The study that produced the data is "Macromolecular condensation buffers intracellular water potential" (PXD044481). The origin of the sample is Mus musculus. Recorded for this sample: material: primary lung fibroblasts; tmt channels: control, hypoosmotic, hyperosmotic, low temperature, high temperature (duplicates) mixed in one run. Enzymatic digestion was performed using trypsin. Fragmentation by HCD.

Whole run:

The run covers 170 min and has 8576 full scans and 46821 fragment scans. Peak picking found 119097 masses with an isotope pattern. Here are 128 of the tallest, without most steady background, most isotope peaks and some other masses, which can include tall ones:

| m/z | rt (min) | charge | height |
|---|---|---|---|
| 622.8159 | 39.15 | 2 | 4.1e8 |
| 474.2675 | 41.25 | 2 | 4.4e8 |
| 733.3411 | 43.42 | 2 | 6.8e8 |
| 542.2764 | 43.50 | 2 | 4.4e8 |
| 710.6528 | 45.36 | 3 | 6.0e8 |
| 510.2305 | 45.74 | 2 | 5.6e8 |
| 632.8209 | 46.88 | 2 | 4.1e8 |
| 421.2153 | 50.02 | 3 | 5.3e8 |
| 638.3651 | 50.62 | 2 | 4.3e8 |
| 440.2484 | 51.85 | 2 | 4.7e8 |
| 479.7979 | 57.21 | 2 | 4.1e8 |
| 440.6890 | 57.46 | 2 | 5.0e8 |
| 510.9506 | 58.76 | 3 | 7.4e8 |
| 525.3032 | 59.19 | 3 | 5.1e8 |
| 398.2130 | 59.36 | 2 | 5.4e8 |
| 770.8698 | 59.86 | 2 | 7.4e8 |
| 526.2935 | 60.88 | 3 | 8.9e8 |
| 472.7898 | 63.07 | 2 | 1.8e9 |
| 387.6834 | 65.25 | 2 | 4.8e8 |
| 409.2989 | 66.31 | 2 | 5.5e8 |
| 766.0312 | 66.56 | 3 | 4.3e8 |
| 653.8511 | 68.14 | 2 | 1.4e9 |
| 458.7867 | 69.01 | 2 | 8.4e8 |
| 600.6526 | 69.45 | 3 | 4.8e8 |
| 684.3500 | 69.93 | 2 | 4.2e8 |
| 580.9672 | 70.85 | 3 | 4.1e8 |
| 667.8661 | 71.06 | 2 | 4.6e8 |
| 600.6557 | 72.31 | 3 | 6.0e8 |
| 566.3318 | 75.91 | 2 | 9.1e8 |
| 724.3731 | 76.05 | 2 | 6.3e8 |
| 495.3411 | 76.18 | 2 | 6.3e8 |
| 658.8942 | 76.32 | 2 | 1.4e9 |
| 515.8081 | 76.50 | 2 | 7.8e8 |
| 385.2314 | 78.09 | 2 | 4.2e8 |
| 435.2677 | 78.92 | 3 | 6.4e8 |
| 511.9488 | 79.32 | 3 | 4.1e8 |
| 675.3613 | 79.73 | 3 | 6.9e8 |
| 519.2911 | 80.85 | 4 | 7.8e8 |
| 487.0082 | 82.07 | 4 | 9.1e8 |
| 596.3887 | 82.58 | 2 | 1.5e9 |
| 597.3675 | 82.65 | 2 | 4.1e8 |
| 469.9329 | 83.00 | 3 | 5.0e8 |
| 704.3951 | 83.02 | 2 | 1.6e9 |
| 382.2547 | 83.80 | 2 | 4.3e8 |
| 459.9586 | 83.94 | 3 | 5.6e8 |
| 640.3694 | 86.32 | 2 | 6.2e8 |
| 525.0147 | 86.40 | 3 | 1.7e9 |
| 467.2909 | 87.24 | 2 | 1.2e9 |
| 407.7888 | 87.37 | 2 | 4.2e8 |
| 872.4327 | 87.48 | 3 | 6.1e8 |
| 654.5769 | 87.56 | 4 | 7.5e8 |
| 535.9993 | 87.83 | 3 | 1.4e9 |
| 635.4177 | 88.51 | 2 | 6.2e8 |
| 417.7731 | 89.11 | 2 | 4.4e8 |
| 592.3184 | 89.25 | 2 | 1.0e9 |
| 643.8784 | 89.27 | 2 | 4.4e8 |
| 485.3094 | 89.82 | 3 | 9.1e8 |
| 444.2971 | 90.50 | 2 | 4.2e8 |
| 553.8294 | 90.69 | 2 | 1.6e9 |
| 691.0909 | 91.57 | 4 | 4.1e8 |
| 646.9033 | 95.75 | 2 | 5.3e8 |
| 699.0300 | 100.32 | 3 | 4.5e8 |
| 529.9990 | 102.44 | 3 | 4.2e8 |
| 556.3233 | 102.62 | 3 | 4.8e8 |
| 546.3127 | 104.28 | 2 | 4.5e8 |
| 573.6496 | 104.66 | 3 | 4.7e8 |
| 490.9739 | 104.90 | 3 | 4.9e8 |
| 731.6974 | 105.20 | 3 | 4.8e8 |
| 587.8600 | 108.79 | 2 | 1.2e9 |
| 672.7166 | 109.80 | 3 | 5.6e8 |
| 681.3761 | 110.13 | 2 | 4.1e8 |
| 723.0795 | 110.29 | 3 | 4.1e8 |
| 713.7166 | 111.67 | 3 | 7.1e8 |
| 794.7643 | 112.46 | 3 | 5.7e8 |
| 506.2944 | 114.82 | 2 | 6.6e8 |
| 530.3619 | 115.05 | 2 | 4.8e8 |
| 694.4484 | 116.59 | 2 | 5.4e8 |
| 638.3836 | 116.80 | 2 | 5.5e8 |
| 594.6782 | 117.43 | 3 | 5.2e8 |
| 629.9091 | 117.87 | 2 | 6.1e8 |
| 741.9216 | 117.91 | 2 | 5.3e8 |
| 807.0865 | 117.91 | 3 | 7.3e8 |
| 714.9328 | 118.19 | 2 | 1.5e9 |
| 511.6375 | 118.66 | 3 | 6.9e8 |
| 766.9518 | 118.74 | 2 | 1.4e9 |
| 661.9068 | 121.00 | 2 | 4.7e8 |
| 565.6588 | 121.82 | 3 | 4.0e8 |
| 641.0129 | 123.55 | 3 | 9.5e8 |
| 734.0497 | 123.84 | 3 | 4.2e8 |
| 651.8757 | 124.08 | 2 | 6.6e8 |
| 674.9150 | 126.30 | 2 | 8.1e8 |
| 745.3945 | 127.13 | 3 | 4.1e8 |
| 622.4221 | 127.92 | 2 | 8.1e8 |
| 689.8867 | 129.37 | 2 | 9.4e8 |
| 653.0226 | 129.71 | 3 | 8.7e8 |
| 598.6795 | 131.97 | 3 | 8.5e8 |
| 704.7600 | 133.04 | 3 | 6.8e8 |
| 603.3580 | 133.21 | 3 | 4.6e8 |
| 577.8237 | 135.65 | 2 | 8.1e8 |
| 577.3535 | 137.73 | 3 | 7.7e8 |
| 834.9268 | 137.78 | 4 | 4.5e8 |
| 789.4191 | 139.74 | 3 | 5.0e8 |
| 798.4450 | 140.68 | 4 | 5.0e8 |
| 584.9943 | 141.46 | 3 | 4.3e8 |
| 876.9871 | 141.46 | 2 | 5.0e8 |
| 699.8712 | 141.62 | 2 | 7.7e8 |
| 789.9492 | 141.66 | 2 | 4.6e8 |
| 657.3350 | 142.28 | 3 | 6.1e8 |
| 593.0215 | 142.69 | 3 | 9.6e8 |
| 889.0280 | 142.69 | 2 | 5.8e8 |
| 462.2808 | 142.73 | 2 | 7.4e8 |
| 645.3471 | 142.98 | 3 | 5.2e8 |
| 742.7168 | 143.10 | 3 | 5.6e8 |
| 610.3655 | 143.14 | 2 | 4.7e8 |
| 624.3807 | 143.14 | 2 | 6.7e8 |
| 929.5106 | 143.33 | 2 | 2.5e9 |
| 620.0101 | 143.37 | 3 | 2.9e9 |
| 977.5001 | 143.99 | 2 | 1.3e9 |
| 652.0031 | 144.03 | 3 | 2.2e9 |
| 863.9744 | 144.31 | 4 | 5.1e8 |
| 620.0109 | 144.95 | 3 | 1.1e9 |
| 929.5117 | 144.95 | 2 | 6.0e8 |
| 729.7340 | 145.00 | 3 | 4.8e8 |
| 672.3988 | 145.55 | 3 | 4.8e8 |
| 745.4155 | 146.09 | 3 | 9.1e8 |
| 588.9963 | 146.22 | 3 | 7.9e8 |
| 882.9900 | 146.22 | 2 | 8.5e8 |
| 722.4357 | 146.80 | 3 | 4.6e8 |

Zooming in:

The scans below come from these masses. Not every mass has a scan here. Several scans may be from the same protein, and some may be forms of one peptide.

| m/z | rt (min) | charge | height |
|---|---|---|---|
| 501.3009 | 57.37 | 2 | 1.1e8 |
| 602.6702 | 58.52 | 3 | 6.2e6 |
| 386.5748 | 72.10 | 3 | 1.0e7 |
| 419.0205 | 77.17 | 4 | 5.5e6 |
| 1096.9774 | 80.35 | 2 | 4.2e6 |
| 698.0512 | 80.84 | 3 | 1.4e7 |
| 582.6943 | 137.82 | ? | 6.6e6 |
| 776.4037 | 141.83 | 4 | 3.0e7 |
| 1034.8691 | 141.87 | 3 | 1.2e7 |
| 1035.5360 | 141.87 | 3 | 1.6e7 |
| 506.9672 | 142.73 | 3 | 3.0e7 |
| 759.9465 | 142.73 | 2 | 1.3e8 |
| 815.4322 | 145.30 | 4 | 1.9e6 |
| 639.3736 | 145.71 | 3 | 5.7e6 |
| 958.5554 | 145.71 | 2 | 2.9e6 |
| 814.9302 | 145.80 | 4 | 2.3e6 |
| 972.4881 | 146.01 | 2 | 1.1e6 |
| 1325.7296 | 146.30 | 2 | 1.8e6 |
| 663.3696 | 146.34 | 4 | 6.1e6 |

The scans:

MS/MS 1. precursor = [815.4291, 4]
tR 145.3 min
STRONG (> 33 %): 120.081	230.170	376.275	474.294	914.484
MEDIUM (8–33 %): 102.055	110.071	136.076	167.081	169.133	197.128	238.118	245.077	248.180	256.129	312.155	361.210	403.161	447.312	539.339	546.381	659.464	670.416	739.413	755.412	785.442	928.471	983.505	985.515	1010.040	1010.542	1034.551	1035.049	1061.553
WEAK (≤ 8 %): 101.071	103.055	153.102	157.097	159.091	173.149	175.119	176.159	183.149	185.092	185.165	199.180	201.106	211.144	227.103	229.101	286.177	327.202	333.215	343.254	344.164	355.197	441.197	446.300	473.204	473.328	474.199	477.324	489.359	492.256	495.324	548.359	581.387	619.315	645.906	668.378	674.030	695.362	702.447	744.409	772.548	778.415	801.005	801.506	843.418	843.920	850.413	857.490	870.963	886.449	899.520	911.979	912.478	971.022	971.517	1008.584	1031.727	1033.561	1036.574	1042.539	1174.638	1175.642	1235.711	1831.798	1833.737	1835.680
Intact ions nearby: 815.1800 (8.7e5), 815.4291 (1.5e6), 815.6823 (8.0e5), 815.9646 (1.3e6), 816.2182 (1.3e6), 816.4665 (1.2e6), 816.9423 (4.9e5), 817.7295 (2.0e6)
Annotated peaks: 376.275: y1 +K[TMT6plex], 539.339: y2 +Y, 668.378: y3 +E, 755.412: y4 +S, 886.449: y5 +M, 983.505: y6 +P, 492.256: y6²⁺, 739.413: y8²⁺ +K[TMT6plex]H, 985.515: y12²⁺, 928.471: y19³⁺, 361.210: b1 +[TMT6plex]-M, 474.294: b2 +L, 670.416: b4 +PV, 785.442: b5 +D, 914.484: b6 +E, 1061.553: b7 +F, 1174.638: b8 +L, 333.215: a1, 446.300: a2, 1033.561: a7, 169.133: PV-CO internal, 183.149: LP-CO internal, 197.128: PV internal, 201.106: PM-CO internal, 211.144: LP internal, 229.101: PM internal, 245.077: DE internal, 312.155: PVD internal, 344.164: P[Oxidation]VM internal, 441.197: PVDE internal, 495.324: K[TMT6plex]H internal, 102.055: imm. E, 110.071: imm. H, 120.081: imm. F, 136.076: imm. Y, 230.170: intact tag, 1175.642: b8 iso1
Candidate: [TMT6plex]-MLPVDEFLP[Oxidation]VMFDK[TMT6plex]HPMSEYK[TMT6plex] via the M+2 peak
P(correct): 65%
Alternative assignments: [TMT6plex]-MLPVDEFLPVM[Oxidation]FDK[TMT6plex]HPMSEYK[TMT6plex] via the M+2 peak (35%)
The peaks do not settle the modification site.
Protein: Procollagen galactosyltransferase 1 (Colgalt1, Q8K297)

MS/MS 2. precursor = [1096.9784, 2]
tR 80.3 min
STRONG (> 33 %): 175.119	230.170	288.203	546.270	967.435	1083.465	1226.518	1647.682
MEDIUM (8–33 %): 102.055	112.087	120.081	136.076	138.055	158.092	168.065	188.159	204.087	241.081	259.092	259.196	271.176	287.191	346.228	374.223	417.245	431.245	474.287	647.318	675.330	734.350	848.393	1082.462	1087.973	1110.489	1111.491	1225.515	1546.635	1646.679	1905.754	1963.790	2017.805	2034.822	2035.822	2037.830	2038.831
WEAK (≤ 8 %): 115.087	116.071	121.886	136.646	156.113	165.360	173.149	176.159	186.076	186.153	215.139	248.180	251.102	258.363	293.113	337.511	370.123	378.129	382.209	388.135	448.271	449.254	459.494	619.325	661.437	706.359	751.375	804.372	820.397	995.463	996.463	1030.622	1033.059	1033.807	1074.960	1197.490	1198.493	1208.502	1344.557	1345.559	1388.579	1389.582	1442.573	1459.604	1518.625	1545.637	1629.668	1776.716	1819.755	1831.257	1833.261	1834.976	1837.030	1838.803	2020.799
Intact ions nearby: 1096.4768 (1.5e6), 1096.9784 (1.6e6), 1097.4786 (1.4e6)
Annotated peaks: 175.119: y1 +R, 288.203: y2 +I, 417.245: y3 +E, 675.330: y5 +EE, 804.372: y6 +E, 967.435: y7 +Y, 1082.462: y8 +D, 1197.490: y9 +D, 1344.557: y10 +F, 1545.637: y12 +SN, 1905.754: y16, 287.191: b1 +[TMT6plex]-G, 374.223: b2 +S, 431.245: b3 +G, 546.270: b4 +D, 647.318: b5 +T, 734.350: b6 +S, 848.393: b7 +N, 995.463: b8 +F, 1110.489: b9 +D, 1225.515: b10 +D, 1388.579: b11 +Y, 158.092: y1-NH3, 271.176: y2-NH3, 259.196: a1, 346.228: a2, 619.325: a5, 706.359: a6, 820.397: a7, 241.081: EE-H2O internal, 259.092: EE internal, 293.113: YE internal, 370.123: EEE-H2O internal, 378.129: FDD internal, 388.135: EEE internal, 102.055: imm. E, 112.087: imm. R-NH3, 120.081: imm. F, 136.076: imm. Y, 230.170: intact tag, 996.463: b8 iso1, 1083.465: y8 iso1, 1111.491: b9 iso1, 1198.493: y9 iso1, 1226.518: b10 iso1, 1345.559: y10 iso1, 1389.582: b11 iso1, 1546.635: y12 iso1
Candidate: [TMT6plex]-GSGDTSNFDDYEEEEIR via the M+1 peak
P(correct): 99%
Protein: cAMP-dependent protein kinase catalytic subunit beta (Prkacb, P68181)

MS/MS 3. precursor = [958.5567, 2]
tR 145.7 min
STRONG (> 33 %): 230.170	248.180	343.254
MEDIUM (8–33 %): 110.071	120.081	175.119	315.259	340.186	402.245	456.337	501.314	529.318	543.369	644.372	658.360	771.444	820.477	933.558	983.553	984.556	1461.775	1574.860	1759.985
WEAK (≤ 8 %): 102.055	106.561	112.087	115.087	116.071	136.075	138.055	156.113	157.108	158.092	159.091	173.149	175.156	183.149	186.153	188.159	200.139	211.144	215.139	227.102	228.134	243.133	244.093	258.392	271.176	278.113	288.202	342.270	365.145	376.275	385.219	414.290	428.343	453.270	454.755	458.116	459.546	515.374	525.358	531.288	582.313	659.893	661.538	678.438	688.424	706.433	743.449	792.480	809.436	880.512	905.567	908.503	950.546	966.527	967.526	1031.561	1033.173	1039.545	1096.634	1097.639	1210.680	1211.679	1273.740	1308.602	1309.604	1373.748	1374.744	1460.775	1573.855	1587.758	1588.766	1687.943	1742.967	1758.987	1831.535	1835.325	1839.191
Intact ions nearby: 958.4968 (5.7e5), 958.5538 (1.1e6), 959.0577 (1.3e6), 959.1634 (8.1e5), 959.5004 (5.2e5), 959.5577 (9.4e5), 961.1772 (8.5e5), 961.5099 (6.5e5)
Annotated peaks: 175.119: y1 +R, 288.202: y2 +L, 402.245: y3 +N, 531.288: y4 +E, 644.372: y5 +L, 983.553: y8 +PLE, 1096.634: y9 +L, 1210.680: y10 +N, 1373.748: y11 +Y, 1460.775: y12 +S, 1573.855: y13 +L, 343.254: b1 +[TMT6plex]-I, 456.337: b2 +L, 543.369: b3 +S, 706.433: b4 +Y, 820.477: b5 +N, 933.558: b6 +L, 157.108: y1-H2O, 158.092: y1-NH3, 271.176: y2-NH3, 385.219: y3-NH3, 966.527: y8-NH3, 525.358: b3-H2O, 688.424: b4-H2O, 315.259: a1, 428.343: a2, 515.374: a3, 678.438: a4, 792.480: a5, 905.567: a6, 340.186: PLE internal, 365.145: SYN internal, 453.270: LPLE internal, 582.313: PLELE internal, 102.055: imm. E, 112.087: imm. R-NH3, 136.075: imm. Y, 230.170: intact tag, 967.526: y8-NH3 iso1, 984.556: y8 iso1
Candidate: [TMT6plex]-ILSYNLPLELENLR
P(correct): 99%
Protein: Choline kinase alpha (Chka, O54804)

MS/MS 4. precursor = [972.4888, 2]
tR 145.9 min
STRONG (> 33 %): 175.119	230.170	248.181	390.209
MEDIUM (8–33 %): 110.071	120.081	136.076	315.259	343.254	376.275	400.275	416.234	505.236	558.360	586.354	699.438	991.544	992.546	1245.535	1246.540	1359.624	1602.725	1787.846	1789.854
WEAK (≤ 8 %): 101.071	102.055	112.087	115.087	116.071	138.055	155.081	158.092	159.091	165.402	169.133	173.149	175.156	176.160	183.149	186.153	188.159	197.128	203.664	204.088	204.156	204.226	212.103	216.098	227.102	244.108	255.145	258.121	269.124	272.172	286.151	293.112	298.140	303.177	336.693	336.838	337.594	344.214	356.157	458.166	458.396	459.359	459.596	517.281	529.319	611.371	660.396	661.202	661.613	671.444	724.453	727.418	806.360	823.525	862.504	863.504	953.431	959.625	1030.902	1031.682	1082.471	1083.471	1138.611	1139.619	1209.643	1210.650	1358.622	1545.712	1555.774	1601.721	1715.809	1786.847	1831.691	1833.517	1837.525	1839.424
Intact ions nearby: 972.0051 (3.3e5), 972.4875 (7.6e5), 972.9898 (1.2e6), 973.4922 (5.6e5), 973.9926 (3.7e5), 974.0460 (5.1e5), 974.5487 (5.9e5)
Annotated peaks: 175.119: y1 +R, 303.177: y2 +Q, 390.209: y3 +S, 505.236: y4 +D, 806.360: y7 +ATE, 953.431: y8 +F, 1082.471: y9 +E, 1245.535: y10 +Y, 1358.622: y11 +I, 1601.721: y13 +GW, 343.254: b1 +[TMT6plex]-L, 400.275: b2 +G, 586.354: b3 +W, 699.438: b4 +I, 862.504: b5 +Y, 991.544: b6 +E, 1138.611: b7 +F, 1209.643: b8 +A, 158.092: y1-NH3, 286.151: y2-NH3, 315.259: a1, 558.360: a3, 671.444: a4, 216.098: SQ internal, 244.108: GW internal, 293.112: YE internal, 101.071: imm. Q, 102.055: imm. E, 112.087: imm. R-NH3, 120.081: imm. F, 136.076: imm. Y, 159.091: imm. W, 230.170: intact tag, 863.504: b5 iso1, 992.546: b6 iso1, 1083.471: y9 iso1, 1139.619: b7 iso1, 1210.650: b8 iso1, 1246.540: y10 iso1
Candidate: [TMT6plex]-LGWIYEFATEDSQR
P(correct): 99%
Protein: Protein yippee-like 5 (Ypel5, P62700)

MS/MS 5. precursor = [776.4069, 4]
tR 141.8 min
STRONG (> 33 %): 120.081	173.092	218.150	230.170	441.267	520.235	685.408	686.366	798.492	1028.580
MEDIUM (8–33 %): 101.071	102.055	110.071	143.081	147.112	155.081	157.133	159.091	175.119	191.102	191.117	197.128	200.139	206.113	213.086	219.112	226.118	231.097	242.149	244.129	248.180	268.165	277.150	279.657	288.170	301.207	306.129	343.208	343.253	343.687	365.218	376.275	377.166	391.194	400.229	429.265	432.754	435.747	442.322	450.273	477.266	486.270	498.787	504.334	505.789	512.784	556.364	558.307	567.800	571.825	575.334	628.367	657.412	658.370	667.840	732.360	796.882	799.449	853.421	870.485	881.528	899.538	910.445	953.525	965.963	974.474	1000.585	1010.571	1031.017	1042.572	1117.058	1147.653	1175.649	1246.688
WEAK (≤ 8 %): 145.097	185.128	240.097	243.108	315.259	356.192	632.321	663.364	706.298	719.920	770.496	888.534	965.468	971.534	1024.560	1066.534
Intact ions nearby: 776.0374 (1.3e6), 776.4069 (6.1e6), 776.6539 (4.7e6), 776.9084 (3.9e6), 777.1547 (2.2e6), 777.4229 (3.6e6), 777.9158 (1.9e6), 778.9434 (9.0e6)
Annotated peaks: 175.119: y1 +R, 391.194: y3 +SE, 520.235: y4 +E, 706.298: y6 +AD, 567.800: y8²⁺ +K[TMT6plex]A, 632.321: y9²⁺ +E, 667.840: y10²⁺ +A, 732.360: y11²⁺ +E, 796.882: y12²⁺ +E, 853.421: y13²⁺ +L, 910.445: y14²⁺ +N, 974.474: y15²⁺ +Q, 1031.017: y16²⁺ +L, 1066.534: y17²⁺ +A, 1117.058: y18²⁺ +T, 301.207: b1 +[TMT6plex]-A, 429.265: b2 +Q, 558.307: b3 +E, 686.366: b4 +Q, 799.449: b5 +L, 870.485: b6 +A, 971.534: b7 +T, 1042.572: b8 +A, 965.468: y15-H2O²⁺, 965.963: y15-NH3²⁺, 953.525: b7-H2O, 1024.560: b8-H2O, 658.370: a4, 226.118: ATA-H2O internal, 244.129: ATA internal, 356.192: LQN internal, 101.071: imm. Q, 102.055: imm. E, 230.170: intact tag
Candidate: [TMT6plex]-AQEQLATALQNLEEAEK[TMT6plex]AADESER
P(correct): 99%
Protein: Tropomyosin alpha-4 chain (Tpm4, Q6IRU2)

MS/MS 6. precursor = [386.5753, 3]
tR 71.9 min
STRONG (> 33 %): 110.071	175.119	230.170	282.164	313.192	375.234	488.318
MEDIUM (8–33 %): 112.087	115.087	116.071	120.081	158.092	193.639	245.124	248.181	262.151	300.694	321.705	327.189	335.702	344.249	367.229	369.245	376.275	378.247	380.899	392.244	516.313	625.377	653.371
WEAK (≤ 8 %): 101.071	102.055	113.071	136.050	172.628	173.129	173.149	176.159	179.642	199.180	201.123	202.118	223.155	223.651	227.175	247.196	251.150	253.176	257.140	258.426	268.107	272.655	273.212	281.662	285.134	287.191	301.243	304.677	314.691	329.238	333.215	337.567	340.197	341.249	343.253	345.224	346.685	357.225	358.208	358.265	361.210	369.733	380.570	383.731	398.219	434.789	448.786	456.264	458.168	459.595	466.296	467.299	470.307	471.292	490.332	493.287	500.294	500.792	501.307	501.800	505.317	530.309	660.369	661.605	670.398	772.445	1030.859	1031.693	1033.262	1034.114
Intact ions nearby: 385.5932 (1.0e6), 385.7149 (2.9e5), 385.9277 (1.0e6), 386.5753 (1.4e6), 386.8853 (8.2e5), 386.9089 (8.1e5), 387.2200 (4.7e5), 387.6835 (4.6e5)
Annotated peaks: 175.119: y1 +R, 262.151: y2 +S, 375.234: y3 +L, 488.318: y4 +L, 625.377: y5 +H, 313.192: y5²⁺, 772.445: y6 +F, 193.639: b1²⁺ +[TMT6plex]-R, 670.398: b3 +FH, 335.702: b3²⁺, 392.244: b4²⁺ +L, 448.786: b5²⁺ +L, 158.092: y1-NH3, 245.124: y2-NH3, 357.225: y3-H2O, 358.208: y3-NH3, 470.307: y4-H2O, 471.292: y4-NH3, 304.677: y5-NH3²⁺, 516.313: b2-NH3, 653.371: b3-NH3, 327.189: b3-NH3²⁺, 383.731: b4-NH3²⁺, 380.570: prec-H2O³⁺, 380.899: prec-NH3³⁺, 173.129: LS-CO internal, 199.180: LL-CO internal, 201.123: LS internal, 223.155: HL-CO internal, 227.175: LL internal, 251.150: HL internal, 257.140: FH-CO internal, 285.134: FH internal, 398.219: FHL internal, 110.071: imm. H, 112.087: imm. R-NH3, 120.081: imm. F, 230.170: intact tag
Candidate: [TMT6plex]-RFHLLSR
P(correct): 99%
Protein: Signal recognition particle subunit SRP68 (Srp68, Q8BMA6)

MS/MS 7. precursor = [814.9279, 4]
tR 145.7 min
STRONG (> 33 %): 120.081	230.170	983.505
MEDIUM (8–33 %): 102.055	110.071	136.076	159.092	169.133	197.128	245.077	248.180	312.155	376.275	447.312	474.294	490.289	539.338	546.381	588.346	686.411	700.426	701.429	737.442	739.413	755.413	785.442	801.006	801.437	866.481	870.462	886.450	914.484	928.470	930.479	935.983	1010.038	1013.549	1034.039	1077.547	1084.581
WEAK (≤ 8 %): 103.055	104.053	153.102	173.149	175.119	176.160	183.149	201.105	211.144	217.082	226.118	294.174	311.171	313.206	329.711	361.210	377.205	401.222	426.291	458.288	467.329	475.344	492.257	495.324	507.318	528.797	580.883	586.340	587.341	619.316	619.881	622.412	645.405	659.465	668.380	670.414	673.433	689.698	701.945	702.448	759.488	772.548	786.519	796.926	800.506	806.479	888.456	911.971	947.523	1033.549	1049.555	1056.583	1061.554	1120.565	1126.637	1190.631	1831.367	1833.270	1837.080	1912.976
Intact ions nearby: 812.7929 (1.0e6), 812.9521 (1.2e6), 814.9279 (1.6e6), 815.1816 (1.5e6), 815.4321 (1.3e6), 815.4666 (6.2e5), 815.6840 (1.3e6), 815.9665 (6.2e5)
Annotated peaks: 376.275: y1 +K[TMT6plex], 539.338: y2 +Y, 668.380: y3 +E, 755.413: y4 +S, 886.450: y5 +M, 983.505: y6 +P, 492.257: y6²⁺, 1120.565: y7 +H, 739.413: y8²⁺ +K[TMT6plex], 796.926: y9²⁺ +D, 870.462: y10²⁺ +F, 935.983: y11²⁺ +M, 1034.039: y13²⁺ +PV, 689.698: y13³⁺, 377.205: b1 +[TMT6plex]-M[Oxidation], 490.289: b2 +L, 587.341: b3 +P, 686.411: b4 +V, 801.437: b5 +D, 930.479: b6 +E, 1077.547: b7 +F, 1190.631: b8 +L, 426.291: b2-CH4SO, 622.412: b4-CH4SO, 737.442: b5-CH4SO, 866.481: b6-CH4SO, 1013.549: b7-CH4SO, 1126.637: b8-CH4SO, 1049.555: a7, 169.133: PV-CO internal, 183.149: LP-CO internal, 197.128: PV internal, 211.144: LP internal, 217.082: SE internal, 245.077: DE internal, 312.155: PVD internal, 467.329: K[TMT6plex]H-CO internal, 495.324: K[TMT6plex]H internal, 947.523: PVMFDK[TMT6plex] internal, 102.055: imm. E, 104.053: imm. M, 110.071: imm. H, 120.081: imm. F, 136.076: imm. Y, 230.170: intact tag
Candidate: [TMT6plex]-M[Oxidation]LPVDEFLPVMFDK[TMT6plex]HPMSEYK[TMT6plex]
P(correct): 99%
Protein: Procollagen galactosyltransferase 1 (Colgalt1, Q8K297)

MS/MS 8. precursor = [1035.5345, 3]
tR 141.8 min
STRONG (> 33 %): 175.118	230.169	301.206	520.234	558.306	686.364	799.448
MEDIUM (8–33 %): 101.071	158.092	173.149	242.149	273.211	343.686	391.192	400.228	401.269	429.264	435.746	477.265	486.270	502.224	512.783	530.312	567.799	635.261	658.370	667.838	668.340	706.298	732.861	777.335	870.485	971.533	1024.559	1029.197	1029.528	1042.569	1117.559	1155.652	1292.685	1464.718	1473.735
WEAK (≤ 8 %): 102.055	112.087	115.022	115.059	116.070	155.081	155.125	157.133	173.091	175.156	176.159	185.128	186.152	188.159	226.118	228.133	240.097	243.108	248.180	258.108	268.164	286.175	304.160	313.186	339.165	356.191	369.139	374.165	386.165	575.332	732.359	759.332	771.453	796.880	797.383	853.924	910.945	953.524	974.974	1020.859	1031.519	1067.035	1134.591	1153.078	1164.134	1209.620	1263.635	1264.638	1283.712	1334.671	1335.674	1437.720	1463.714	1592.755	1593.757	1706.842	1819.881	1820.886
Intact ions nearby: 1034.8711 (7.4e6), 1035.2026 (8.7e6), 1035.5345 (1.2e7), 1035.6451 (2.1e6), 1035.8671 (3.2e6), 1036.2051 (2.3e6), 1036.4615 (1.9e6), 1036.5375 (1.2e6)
Annotated peaks: 175.118: y1 +R, 304.160: y2 +E, 391.192: y3 +S, 520.234: y4 +E, 635.261: y5 +D, 706.298: y6 +A, 777.335: y7 +A, 1134.591: y8 +K[TMT6plex], 567.799: y8²⁺, 1263.635: y9 +E, 1334.671: y10 +A, 667.838: y10²⁺, 1463.714: y11 +E, 732.359: y11²⁺, 1592.755: y12 +E, 796.880: y12²⁺, 910.945: y14²⁺ +N[Deamidated]L, 974.974: y15²⁺ +Q, 1067.035: y17²⁺ +AL, 1117.559: y18²⁺ +T, 1153.078: y19²⁺ +A, 1209.620: y20²⁺ +L, 301.206: b1 +[TMT6plex]-A, 429.264: b2 +Q, 558.306: b3 +E, 686.364: b4 +Q, 799.448: b5 +L, 870.485: b6 +A, 971.533: b7 +T, 1042.569: b8 +A, 1155.652: b9 +L, 1283.712: b10 +Q, 1164.134: b17²⁺, 1292.685: b20²⁺ +AAD, 158.092: y1-NH3, 374.165: y3-NH3, 502.224: y4-H2O, 1264.638: y21-H2O²⁺, 953.524: b7-H2O, 1024.559: b8-H2O, 273.211: a1, 401.269: a2, 530.312: a3, 658.370: a4, 771.453: a5, 1029.197: prec-H2O³⁺, 1029.528: prec-NH3³⁺, 155.081: AT-H2O internal, 157.133: LA-CO internal, 173.091: AT internal, 185.128: LA internal, 240.097: QE-H2O internal, 242.149: QL internal, 258.108: QE internal, 268.164: LAT-H2O internal, 286.175: LAT internal, 313.186: QLA internal, 386.165: QEQ internal, 101.071: imm. Q, 102.055: imm. E, 112.087: imm. R-NH3, 230.169: intact tag, 668.340: y10²⁺ iso1, 732.861: y11²⁺ iso1, 797.383: y12²⁺ iso1, 1335.674: y10 iso1, 1464.718: y11 iso1, 1593.757: y12 iso1
Candidate: [TMT6plex]-AQEQLATALQN[Deamidated]LEEAEK[TMT6plex]AADESER via the M+1 peak
P(correct): 85%
Protein: Tropomyosin alpha-4 chain (Tpm4, Q6IRU2)

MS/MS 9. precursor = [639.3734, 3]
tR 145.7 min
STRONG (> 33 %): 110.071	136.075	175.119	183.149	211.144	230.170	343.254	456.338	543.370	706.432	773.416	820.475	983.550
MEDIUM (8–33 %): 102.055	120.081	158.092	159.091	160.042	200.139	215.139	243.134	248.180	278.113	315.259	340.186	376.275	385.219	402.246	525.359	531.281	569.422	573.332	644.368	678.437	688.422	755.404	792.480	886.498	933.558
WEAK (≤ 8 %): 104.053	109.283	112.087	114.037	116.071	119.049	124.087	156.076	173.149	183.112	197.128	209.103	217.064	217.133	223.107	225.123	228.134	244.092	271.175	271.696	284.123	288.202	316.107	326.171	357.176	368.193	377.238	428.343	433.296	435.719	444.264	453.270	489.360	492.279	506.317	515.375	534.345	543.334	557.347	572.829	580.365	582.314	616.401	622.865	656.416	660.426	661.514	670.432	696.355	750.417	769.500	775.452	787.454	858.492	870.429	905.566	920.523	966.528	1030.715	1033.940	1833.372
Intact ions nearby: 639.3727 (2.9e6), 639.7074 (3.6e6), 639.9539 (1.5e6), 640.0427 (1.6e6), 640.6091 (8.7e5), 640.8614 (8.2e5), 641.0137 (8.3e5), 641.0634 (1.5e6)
Same neutral mass as scan 3, at another charge and at about the same time. Shared peaks include scan 3's b4, b5, b6, y1, y2, y3, y5 and y8.
Annotated peaks: 175.119: y1 +R, 288.202: y2 +L, 402.246: y3 +N, 644.368: y5 +LE, 773.416: y6 +E, 886.498: y7 +L, 983.550: y8 +P, 492.279: y8²⁺, 343.254: b1 +[TMT6plex]-I, 456.338: b2 +L, 543.370: b3 +S, 706.432: b4 +Y, 820.475: b5 +N, 933.558: b6 +L, 158.092: y1-NH3, 271.175: y2-NH3, 385.219: y3-NH3, 755.404: y6-H2O, 966.528: y8-NH3, 525.359: b3-H2O, 688.422: b4-H2O, 315.259: a1, 428.343: a2, 515.375: a3, 678.437: a4, 792.480: a5, 905.566: a6, 183.149: LP-CO internal, 200.139: NL-CO internal, 211.144: LP internal, 215.139: LE-CO internal, 225.123: LE-H2O internal, 228.134: NL internal, 243.134: LE internal, 244.092: EN internal, 278.113: YN internal, 340.186: PLE internal, 357.176: LEN internal, 453.270: LPLE internal, 582.314: PLELE internal, 696.355: PLELEN internal, 102.055: imm. E, 112.087: imm. R-NH3, 136.075: imm. Y, 230.170: intact tag
Candidate: [TMT6plex]-ILSYNLPLELENLR
P(correct): 99%
Protein: Choline kinase alpha (Chka, O54804)

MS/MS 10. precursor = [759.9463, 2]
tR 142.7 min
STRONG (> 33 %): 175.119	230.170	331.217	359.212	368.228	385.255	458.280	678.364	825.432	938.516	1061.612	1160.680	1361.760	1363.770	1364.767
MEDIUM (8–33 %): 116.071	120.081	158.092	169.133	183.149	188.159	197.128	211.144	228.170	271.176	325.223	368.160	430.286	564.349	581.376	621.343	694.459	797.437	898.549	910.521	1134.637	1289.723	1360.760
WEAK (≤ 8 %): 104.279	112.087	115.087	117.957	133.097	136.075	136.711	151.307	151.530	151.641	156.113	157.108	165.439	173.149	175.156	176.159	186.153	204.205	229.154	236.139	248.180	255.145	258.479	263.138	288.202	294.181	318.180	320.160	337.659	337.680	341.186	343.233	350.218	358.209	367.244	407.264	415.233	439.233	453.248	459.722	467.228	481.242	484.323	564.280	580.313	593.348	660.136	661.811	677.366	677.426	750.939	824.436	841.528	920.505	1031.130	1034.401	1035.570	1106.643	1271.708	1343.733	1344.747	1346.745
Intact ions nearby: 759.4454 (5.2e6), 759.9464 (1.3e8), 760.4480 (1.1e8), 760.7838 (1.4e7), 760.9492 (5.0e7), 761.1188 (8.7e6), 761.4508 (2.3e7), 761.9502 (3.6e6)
Annotated peaks: 175.119: y1 +R, 288.202: y2 +L, 385.255: y3 +P, 484.323: y4 +V, 581.376: y5 +P, 694.459: y6 +L, 841.528: y7 +F, 898.549: y8 +G, 1061.612: y9 +Y, 1160.680: y10 +V, 359.212: b1 +[TMT6plex]-E, 458.280: b2 +V, 621.343: b3 +Y, 678.364: b4 +G, 825.432: b5 +F, 938.516: b6 +L, 1035.570: b7 +P, 1134.637: b8 +V, 157.108: y1-H2O, 158.092: y1-NH3, 271.176: y2-NH3, 367.244: y3-H2O, 368.228: y3-NH3, 564.349: y5-NH3, 677.426: y6-NH3, 920.505: b6-H2O, 331.217: a1, 430.286: a2, 593.348: a3, 797.437: a5, 910.521: a6, 1106.643: a8, 750.939: prec-H2O²⁺, 169.133: PV-CO internal, 183.149: LP-CO internal, 197.128: PV internal, 211.144: LP internal, 263.138: VY internal, 294.181: PVP internal, 318.180: GFL internal, 320.160: VYG internal, 358.209: FLP internal, 368.160: YGF internal, 407.264: LPVP internal, 415.233: GFLP internal, 467.228: VYGF internal, 481.242: YGFL internal, 112.087: imm. R-NH3, 120.081: imm. F, 136.075: imm. Y, 230.170: intact tag
Candidate: [TMT6plex]-EVYGFLPVPLR
P(correct): 99%
Protein: Procollagen galactosyltransferase 1 (Colgalt1, Q8K297)

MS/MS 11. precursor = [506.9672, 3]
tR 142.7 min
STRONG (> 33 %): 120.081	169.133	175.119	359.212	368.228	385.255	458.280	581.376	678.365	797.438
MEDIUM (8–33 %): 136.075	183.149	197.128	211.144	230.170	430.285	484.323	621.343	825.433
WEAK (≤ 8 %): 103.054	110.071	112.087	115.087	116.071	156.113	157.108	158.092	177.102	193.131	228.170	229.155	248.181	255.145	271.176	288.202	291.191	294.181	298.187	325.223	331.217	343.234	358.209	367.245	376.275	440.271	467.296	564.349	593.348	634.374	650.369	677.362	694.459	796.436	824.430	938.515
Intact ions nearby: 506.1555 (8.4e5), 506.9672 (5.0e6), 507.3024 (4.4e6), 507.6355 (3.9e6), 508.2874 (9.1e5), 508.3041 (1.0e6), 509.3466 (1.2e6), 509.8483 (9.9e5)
Same neutral mass as scan 10, in a different charge state and at about the same time. Shared peaks include that scan's b5, b6, y1, y2, y3, y4, y5 and y6.
Annotated peaks: 175.119: y1 +R, 288.202: y2 +L, 385.255: y3 +P, 193.131: y3²⁺, 484.323: y4 +V, 581.376: y5 +P, 291.191: y5²⁺, 694.459: y6 +L, 359.212: b1 +[TMT6plex]-E, 458.280: b2 +V, 621.343: b3 +Y, 678.365: b4 +G, 825.433: b5 +F, 938.515: b6 +L, 157.108: y1-H2O, 158.092: y1-NH3, 271.176: y2-NH3, 367.245: y3-H2O, 368.228: y3-NH3, 467.296: y4-NH3, 564.349: y5-NH3, 440.271: b2-H2O, 331.217: a1, 430.285: a2, 593.348: a3, 650.369: a4, 797.438: a5, 169.133: PV-CO internal, 183.149: LP-CO internal, 197.128: PV internal, 211.144: LP internal, 294.181: PVP internal, 112.087: imm. R-NH3, 120.081: imm. F, 136.075: imm. Y, 230.170: intact tag
Candidate: [TMT6plex]-EVYGFLPVPLR
P(correct): 99%
Protein: Procollagen galactosyltransferase 1 (Colgalt1, Q8K297)

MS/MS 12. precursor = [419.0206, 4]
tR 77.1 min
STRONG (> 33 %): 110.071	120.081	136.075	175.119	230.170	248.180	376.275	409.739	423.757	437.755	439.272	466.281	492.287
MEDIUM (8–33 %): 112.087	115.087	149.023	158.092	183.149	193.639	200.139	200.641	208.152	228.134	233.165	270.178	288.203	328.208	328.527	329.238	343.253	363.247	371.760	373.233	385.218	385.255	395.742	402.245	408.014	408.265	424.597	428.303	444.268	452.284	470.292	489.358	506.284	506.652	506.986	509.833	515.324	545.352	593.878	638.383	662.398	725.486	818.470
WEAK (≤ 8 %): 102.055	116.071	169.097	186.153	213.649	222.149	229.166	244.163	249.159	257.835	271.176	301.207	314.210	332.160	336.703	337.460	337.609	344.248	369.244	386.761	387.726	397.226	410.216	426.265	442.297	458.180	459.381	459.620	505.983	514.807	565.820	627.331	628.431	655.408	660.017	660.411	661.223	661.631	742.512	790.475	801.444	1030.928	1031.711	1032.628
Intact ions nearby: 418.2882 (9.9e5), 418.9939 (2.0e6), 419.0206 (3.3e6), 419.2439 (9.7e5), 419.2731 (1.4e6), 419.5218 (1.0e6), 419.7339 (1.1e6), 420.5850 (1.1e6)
Annotated peaks: 376.275: y1 +K[TMT6plex], 742.512: y4 +PIR, 371.760: y4²⁺, 428.303: y5²⁺ +I, 509.833: y6²⁺ +Y, 545.352: y7²⁺ +A, 593.878: y8²⁺ +P, 193.639: b1²⁺ +[TMT6plex]-R, 244.163: b2²⁺ +T, 655.408: b4 +PA, 328.208: b4²⁺, 818.470: b5 +Y, 409.739: b5²⁺, 466.281: b6²⁺ +I, 514.807: b7²⁺ +P, 628.431: y3-NH3, 725.486: y4-NH3, 363.247: y4-NH3²⁺, 470.292: b2-NH3, 638.383: b4-NH3, 801.444: b5-NH3, 790.475: a5, 332.160: PAY internal, 112.087: imm. R-NH3, 136.075: imm. Y, 230.170: intact tag
Candidate: [TMT6plex]-RTPAYIPIRK[TMT6plex]
P(correct): 99%
Protein: Procollagen galactosyltransferase 1 (Colgalt1, Q8K297)

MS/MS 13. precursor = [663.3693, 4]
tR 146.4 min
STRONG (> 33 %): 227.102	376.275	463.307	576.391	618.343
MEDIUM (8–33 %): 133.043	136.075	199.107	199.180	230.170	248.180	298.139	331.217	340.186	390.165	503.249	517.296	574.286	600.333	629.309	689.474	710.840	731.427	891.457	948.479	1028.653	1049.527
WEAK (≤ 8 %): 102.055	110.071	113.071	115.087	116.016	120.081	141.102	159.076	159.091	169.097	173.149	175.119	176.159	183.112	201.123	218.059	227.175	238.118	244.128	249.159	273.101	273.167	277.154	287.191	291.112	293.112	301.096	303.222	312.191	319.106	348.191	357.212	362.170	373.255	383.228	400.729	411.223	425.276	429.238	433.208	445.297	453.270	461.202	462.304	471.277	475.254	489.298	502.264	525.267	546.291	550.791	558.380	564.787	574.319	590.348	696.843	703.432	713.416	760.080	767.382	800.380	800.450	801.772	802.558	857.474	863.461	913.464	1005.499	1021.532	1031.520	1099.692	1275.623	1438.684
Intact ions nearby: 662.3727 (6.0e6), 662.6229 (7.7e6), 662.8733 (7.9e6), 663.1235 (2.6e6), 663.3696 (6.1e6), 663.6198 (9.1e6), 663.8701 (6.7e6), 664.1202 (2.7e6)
Annotated peaks: 376.275: y1 +K[TMT6plex], 463.307: y2 +S, 576.391: y3 +L, 689.474: y4 +I, 802.558: y5 +I, 1028.653: y7 +PE, 1099.692: y8 +A, 331.217: b1 +[TMT6plex]-T, 517.296: b2 +W, 618.343: b3 +T, 731.427: b4 +L, 891.457: b5 +C[Carbamidomethyl], 948.479: b6 +G, 1049.527: b7 +T, 1275.623: b9 +PE, 1438.684: b10 +Y, 445.297: y2-H2O, 558.380: y3-H2O, 600.333: b3-H2O, 713.416: b4-H2O, 1031.520: b7-H2O, 303.222: a1, 489.298: a2, 590.348: a3, 703.432: a4, 863.461: a5, 1021.532: a7, 141.102: AP-CO internal, 159.076: GT internal, 169.097: AP internal, 183.112: LS-H2O internal, 199.107: TP internal, 199.180: II-CO internal, 201.123: LS internal, 218.059: C[Carbamidomethyl]G internal, 227.102: PE internal, 227.175: II internal, 249.159: YL-CO internal, 277.154: YL internal, 293.112: EY internal, 298.139: APE internal, 301.096: C[Carbamidomethyl]GT-H2O internal, 319.106: C[Carbamidomethyl]GT internal, 340.186: PEI internal, 348.191: YLA internal, 390.165: PEY internal, 411.223: LAPE internal, 453.270: PEII internal, 503.249: PEYL internal, 574.286: PEYLA internal, 102.055: imm. E, 133.043: imm. C(cam), 136.075: imm. Y, 159.091: imm. W, 230.170: intact tag
Candidate: [TMT6plex]-TWTLC[Carbamidomethyl]GTPEYLAPEIILSK[TMT6plex]
P(correct): 99%
Protein: cAMP-dependent protein kinase catalytic subunit beta (Prkacb, P68181) (or a close relative)

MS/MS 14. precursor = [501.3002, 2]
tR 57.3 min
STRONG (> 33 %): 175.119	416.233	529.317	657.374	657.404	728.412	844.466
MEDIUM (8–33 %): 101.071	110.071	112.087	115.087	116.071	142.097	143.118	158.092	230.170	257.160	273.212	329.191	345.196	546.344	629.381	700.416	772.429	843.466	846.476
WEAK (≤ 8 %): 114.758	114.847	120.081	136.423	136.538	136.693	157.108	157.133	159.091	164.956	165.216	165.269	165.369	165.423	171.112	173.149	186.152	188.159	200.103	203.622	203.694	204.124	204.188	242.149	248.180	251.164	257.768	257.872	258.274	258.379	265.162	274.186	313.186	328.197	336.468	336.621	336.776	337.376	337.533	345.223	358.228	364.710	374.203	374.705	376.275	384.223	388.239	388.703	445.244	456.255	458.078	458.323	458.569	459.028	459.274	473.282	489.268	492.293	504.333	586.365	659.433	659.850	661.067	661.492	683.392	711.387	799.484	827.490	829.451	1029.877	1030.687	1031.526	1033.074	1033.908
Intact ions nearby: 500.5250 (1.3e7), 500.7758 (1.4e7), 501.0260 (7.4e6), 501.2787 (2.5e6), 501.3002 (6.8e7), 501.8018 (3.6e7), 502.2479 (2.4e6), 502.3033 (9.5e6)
Annotated peaks: 175.119: y1 +R, 274.186: y2 +V, 345.223: y3 +A, 473.282: y4 +Q, 586.365: y5 +L, 657.404: y6 +A, 345.196: b1 +[TMT6plex]-D, 416.233: b2 +A, 529.317: b3 +L, 657.374: b4 +Q, 728.412: b5 +A, 157.108: y1-H2O, 158.092: y1-NH3, 257.160: y2-NH3, 328.197: y3-NH3, 456.255: y4-NH3, 711.387: b5-NH3, 388.239: a2, 629.381: a4, 700.416: a5, 492.293: prec-H2O²⁺, 143.118: AV-CO internal, 171.112: AV internal, 200.103: QA internal, 242.149: LQ internal, 313.186: ALQ internal, 384.223: ALQA internal, 101.071: imm. Q, 112.087: imm. R-NH3, 230.170: intact tag
Candidate: [TMT6plex]-DALQAVR
P(correct): 99%
Protein: Signal recognition particle subunit SRP68 (Srp68, Q8BMA6)

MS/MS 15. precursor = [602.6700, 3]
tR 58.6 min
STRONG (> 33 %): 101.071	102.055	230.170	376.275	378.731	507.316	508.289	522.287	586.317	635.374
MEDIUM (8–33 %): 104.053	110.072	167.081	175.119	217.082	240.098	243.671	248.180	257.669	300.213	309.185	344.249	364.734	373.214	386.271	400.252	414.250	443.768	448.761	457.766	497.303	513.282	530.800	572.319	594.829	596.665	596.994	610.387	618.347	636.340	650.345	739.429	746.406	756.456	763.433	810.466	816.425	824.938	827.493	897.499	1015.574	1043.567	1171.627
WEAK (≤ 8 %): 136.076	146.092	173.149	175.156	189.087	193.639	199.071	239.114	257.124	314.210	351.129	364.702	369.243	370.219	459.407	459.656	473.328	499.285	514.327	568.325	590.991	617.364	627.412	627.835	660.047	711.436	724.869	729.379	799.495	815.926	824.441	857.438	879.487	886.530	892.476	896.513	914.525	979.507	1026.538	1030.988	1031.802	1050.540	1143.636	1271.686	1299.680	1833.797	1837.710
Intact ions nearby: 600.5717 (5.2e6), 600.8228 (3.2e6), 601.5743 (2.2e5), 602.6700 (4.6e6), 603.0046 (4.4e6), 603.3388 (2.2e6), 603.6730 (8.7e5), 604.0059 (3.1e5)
Annotated peaks: 376.275: y1 +K[TMT6plex], 507.316: y2 +M, 635.374: y3 +Q, 763.433: y4 +Q, 892.476: y5 +E, 979.507: y6 +S, 1050.540: y7 +A, 386.271: b1 +[TMT6plex]-R, 193.639: b1²⁺, 514.327: b2 +Q, 257.669: b2²⁺, 627.412: b3 +L, 314.210: b3²⁺, 756.456: b4 +E, 378.731: b4²⁺, 827.493: b5 +A, 414.250: b5²⁺, 914.525: b6 +S, 457.766: b6²⁺, 1043.567: b7 +E, 522.287: b7²⁺, 1171.627: b8 +Q, 586.317: b8²⁺, 1299.680: b9 +Q, 650.345: b9²⁺, 617.364: y3-H2O, 618.347: y3-NH3, 746.406: y4-NH3, 497.303: b2-NH3, 610.387: b3-NH3, 739.429: b4-NH3, 370.219: b4-NH3²⁺, 810.466: b5-NH3, 896.513: b6-H2O, 897.499: b6-NH3, 448.761: b6-H2O²⁺, 1026.538: b7-NH3, 513.282: b7-H2O²⁺, 799.495: a5, 886.530: a6, 1015.574: a7, 1143.636: a8, 1271.686: a9, 596.665: prec-H2O³⁺, 596.994: prec-NH3³⁺, 189.087: SE-CO internal, 199.071: SE-H2O internal, 217.082: SE internal, 257.124: QQ internal, 101.071: imm. Q, 102.055: imm. E, 104.053: imm. M, 230.170: intact tag
Candidate: [TMT6plex]-RQLEASEQQMK[TMT6plex]
P(correct): 99%
Protein: Formin-1 (Fmn1, Q05860)

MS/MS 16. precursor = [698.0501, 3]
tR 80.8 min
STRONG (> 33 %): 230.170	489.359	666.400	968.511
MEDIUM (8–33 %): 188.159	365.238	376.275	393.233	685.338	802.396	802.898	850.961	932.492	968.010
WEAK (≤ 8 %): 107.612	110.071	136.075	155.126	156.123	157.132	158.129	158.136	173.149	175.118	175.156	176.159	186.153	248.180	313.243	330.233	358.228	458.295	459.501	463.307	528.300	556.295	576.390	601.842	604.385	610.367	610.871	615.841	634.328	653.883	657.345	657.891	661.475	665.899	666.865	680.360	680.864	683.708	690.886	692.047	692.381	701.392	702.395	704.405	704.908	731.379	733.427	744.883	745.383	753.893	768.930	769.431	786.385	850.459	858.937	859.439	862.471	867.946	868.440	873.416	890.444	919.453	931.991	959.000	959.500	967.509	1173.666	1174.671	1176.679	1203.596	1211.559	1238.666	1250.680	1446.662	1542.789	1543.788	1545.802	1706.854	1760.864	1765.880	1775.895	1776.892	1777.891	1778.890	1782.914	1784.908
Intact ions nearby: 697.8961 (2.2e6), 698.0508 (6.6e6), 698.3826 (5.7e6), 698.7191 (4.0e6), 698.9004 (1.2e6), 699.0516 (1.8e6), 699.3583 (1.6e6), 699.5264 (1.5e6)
Annotated peaks: 376.275: y1 +K[TMT6plex], 489.359: y2 +L, 604.385: y3 +D, 733.427: y4 +E, 862.471: y5 +E, 610.367: y6²⁺ +K[TMT6plex], 653.883: y7²⁺ +S, 704.405: y8²⁺ +T, 768.930: y9²⁺ +E, 850.459: y10²⁺ +Y, 393.233: b1 +[TMT6plex]-Y, 556.295: b2 +Y, 685.338: b3 +E, 786.385: b4 +T, 873.416: b5 +S, 615.841: b6²⁺ +K[TMT6plex], 680.360: b7²⁺ +E, 744.883: b8²⁺ +E, 802.396: b9²⁺ +D, 858.937: b10²⁺ +L, 365.238: a1, 528.300: a2, 657.345: a3, 692.047: prec-H2O³⁺, 692.381: prec-NH3³⁺, 731.379: K[TMT6plex]EED internal, 136.075: imm. Y, 230.170: intact tag, 610.871: y6²⁺ iso1, 680.864: b7²⁺ iso1, 704.908: y8²⁺ iso1, 745.383: b8²⁺ iso1, 769.431: y9²⁺ iso1, 802.898: b9²⁺ iso1, 850.961: y10²⁺ iso1, 859.439: b10²⁺ iso1
Candidate: [TMT6plex]-YYETSK[TMT6plex]EEDLK[TMT6plex]
P(correct): 99%
Protein: Formin-1 (Fmn1, Q05860)

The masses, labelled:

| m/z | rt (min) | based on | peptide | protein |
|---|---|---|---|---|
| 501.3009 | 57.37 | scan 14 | [TMT6plex]-DALQAVR | Srp68 |
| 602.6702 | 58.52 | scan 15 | [TMT6plex]-RQLEASEQQMK[TMT6plex] | Fmn1 |
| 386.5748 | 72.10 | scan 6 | [TMT6plex]-RFHLLSR | Srp68 |
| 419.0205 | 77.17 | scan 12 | [TMT6plex]-RTPAYIPIRK[TMT6plex] | Colgalt1 |
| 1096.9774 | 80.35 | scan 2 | [TMT6plex]-GSGDTSNFDDYEEEEIR via the M+1 peak | Prkacb |
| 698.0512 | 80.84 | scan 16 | [TMT6plex]-YYETSK[TMT6plex]EEDLK[TMT6plex] | Fmn1 |
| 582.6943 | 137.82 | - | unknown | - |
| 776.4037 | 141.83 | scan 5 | [TMT6plex]-AQEQLATALQNLEEAEK[TMT6plex]AADESER | Tpm4 |
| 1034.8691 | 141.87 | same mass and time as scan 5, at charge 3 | [TMT6plex]-AQEQLATALQNLEEAEK[TMT6plex]AADESER | Tpm4 |
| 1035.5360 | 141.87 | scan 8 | [TMT6plex]-AQEQLATALQN[Deamidated]LEEAEK[TMT6plex]AADESER via the M+1 peak | Tpm4 |
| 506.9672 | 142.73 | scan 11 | [TMT6plex]-EVYGFLPVPLR | Colgalt1 |
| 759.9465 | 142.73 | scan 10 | [TMT6plex]-EVYGFLPVPLR | Colgalt1 |
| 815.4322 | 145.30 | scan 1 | [TMT6plex]-MLPVDEFLP[Oxidation]VMFDK[TMT6plex]HPMSEYK[TMT6plex] via the M+2 peak (site uncertain) | Colgalt1 |
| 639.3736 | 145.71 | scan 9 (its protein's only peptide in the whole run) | [TMT6plex]-ILSYNLPLELENLR | Chka (rests on one peptide) |
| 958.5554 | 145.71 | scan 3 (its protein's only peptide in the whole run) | [TMT6plex]-ILSYNLPLELENLR | Chka (rests on one peptide) |
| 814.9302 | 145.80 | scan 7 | [TMT6plex]-M[Oxidation]LPVDEFLPVMFDK[TMT6plex]HPMSEYK[TMT6plex] | Colgalt1 |
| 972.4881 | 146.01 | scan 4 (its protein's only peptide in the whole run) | [TMT6plex]-LGWIYEFATEDSQR | Ypel5 (rests on one peptide) |
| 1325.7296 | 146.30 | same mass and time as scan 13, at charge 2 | [TMT6plex]-TWTLC[Carbamidomethyl]GTPEYLAPEIILSK[TMT6plex] | Prkacb (or a close relative) |
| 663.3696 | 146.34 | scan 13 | [TMT6plex]-TWTLC[Carbamidomethyl]GTPEYLAPEIILSK[TMT6plex] | Prkacb (or a close relative) |

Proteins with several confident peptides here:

- Scans 1, 7, 10, 11 and 12: 3 peptides of Procollagen galactosyltransferase 1 (Colgalt1, Q8K297). These scans cover residues 208-217, 281-291 and 513-533 of its 617 residues.
- Scans 2 and 13: 2 peptides of cAMP-dependent protein kinase catalytic subunit beta (Prkacb, P68181). These scans cover residues 196-214 and 321-337 of its 351 residues. 1 of the peptides could also come from a close relative.
- Scans 6 and 14: 2 peptides of Signal recognition particle subunit SRP68 (Srp68, Q8BMA6). These scans cover residues 151-157 and 345-351 of its 625 residues.
- Scans 15 and 16: 2 peptides of Formin-1 (Fmn1, Q05860). These scans cover residues 1120-1130 and 1322-1332 of its 1466 residues.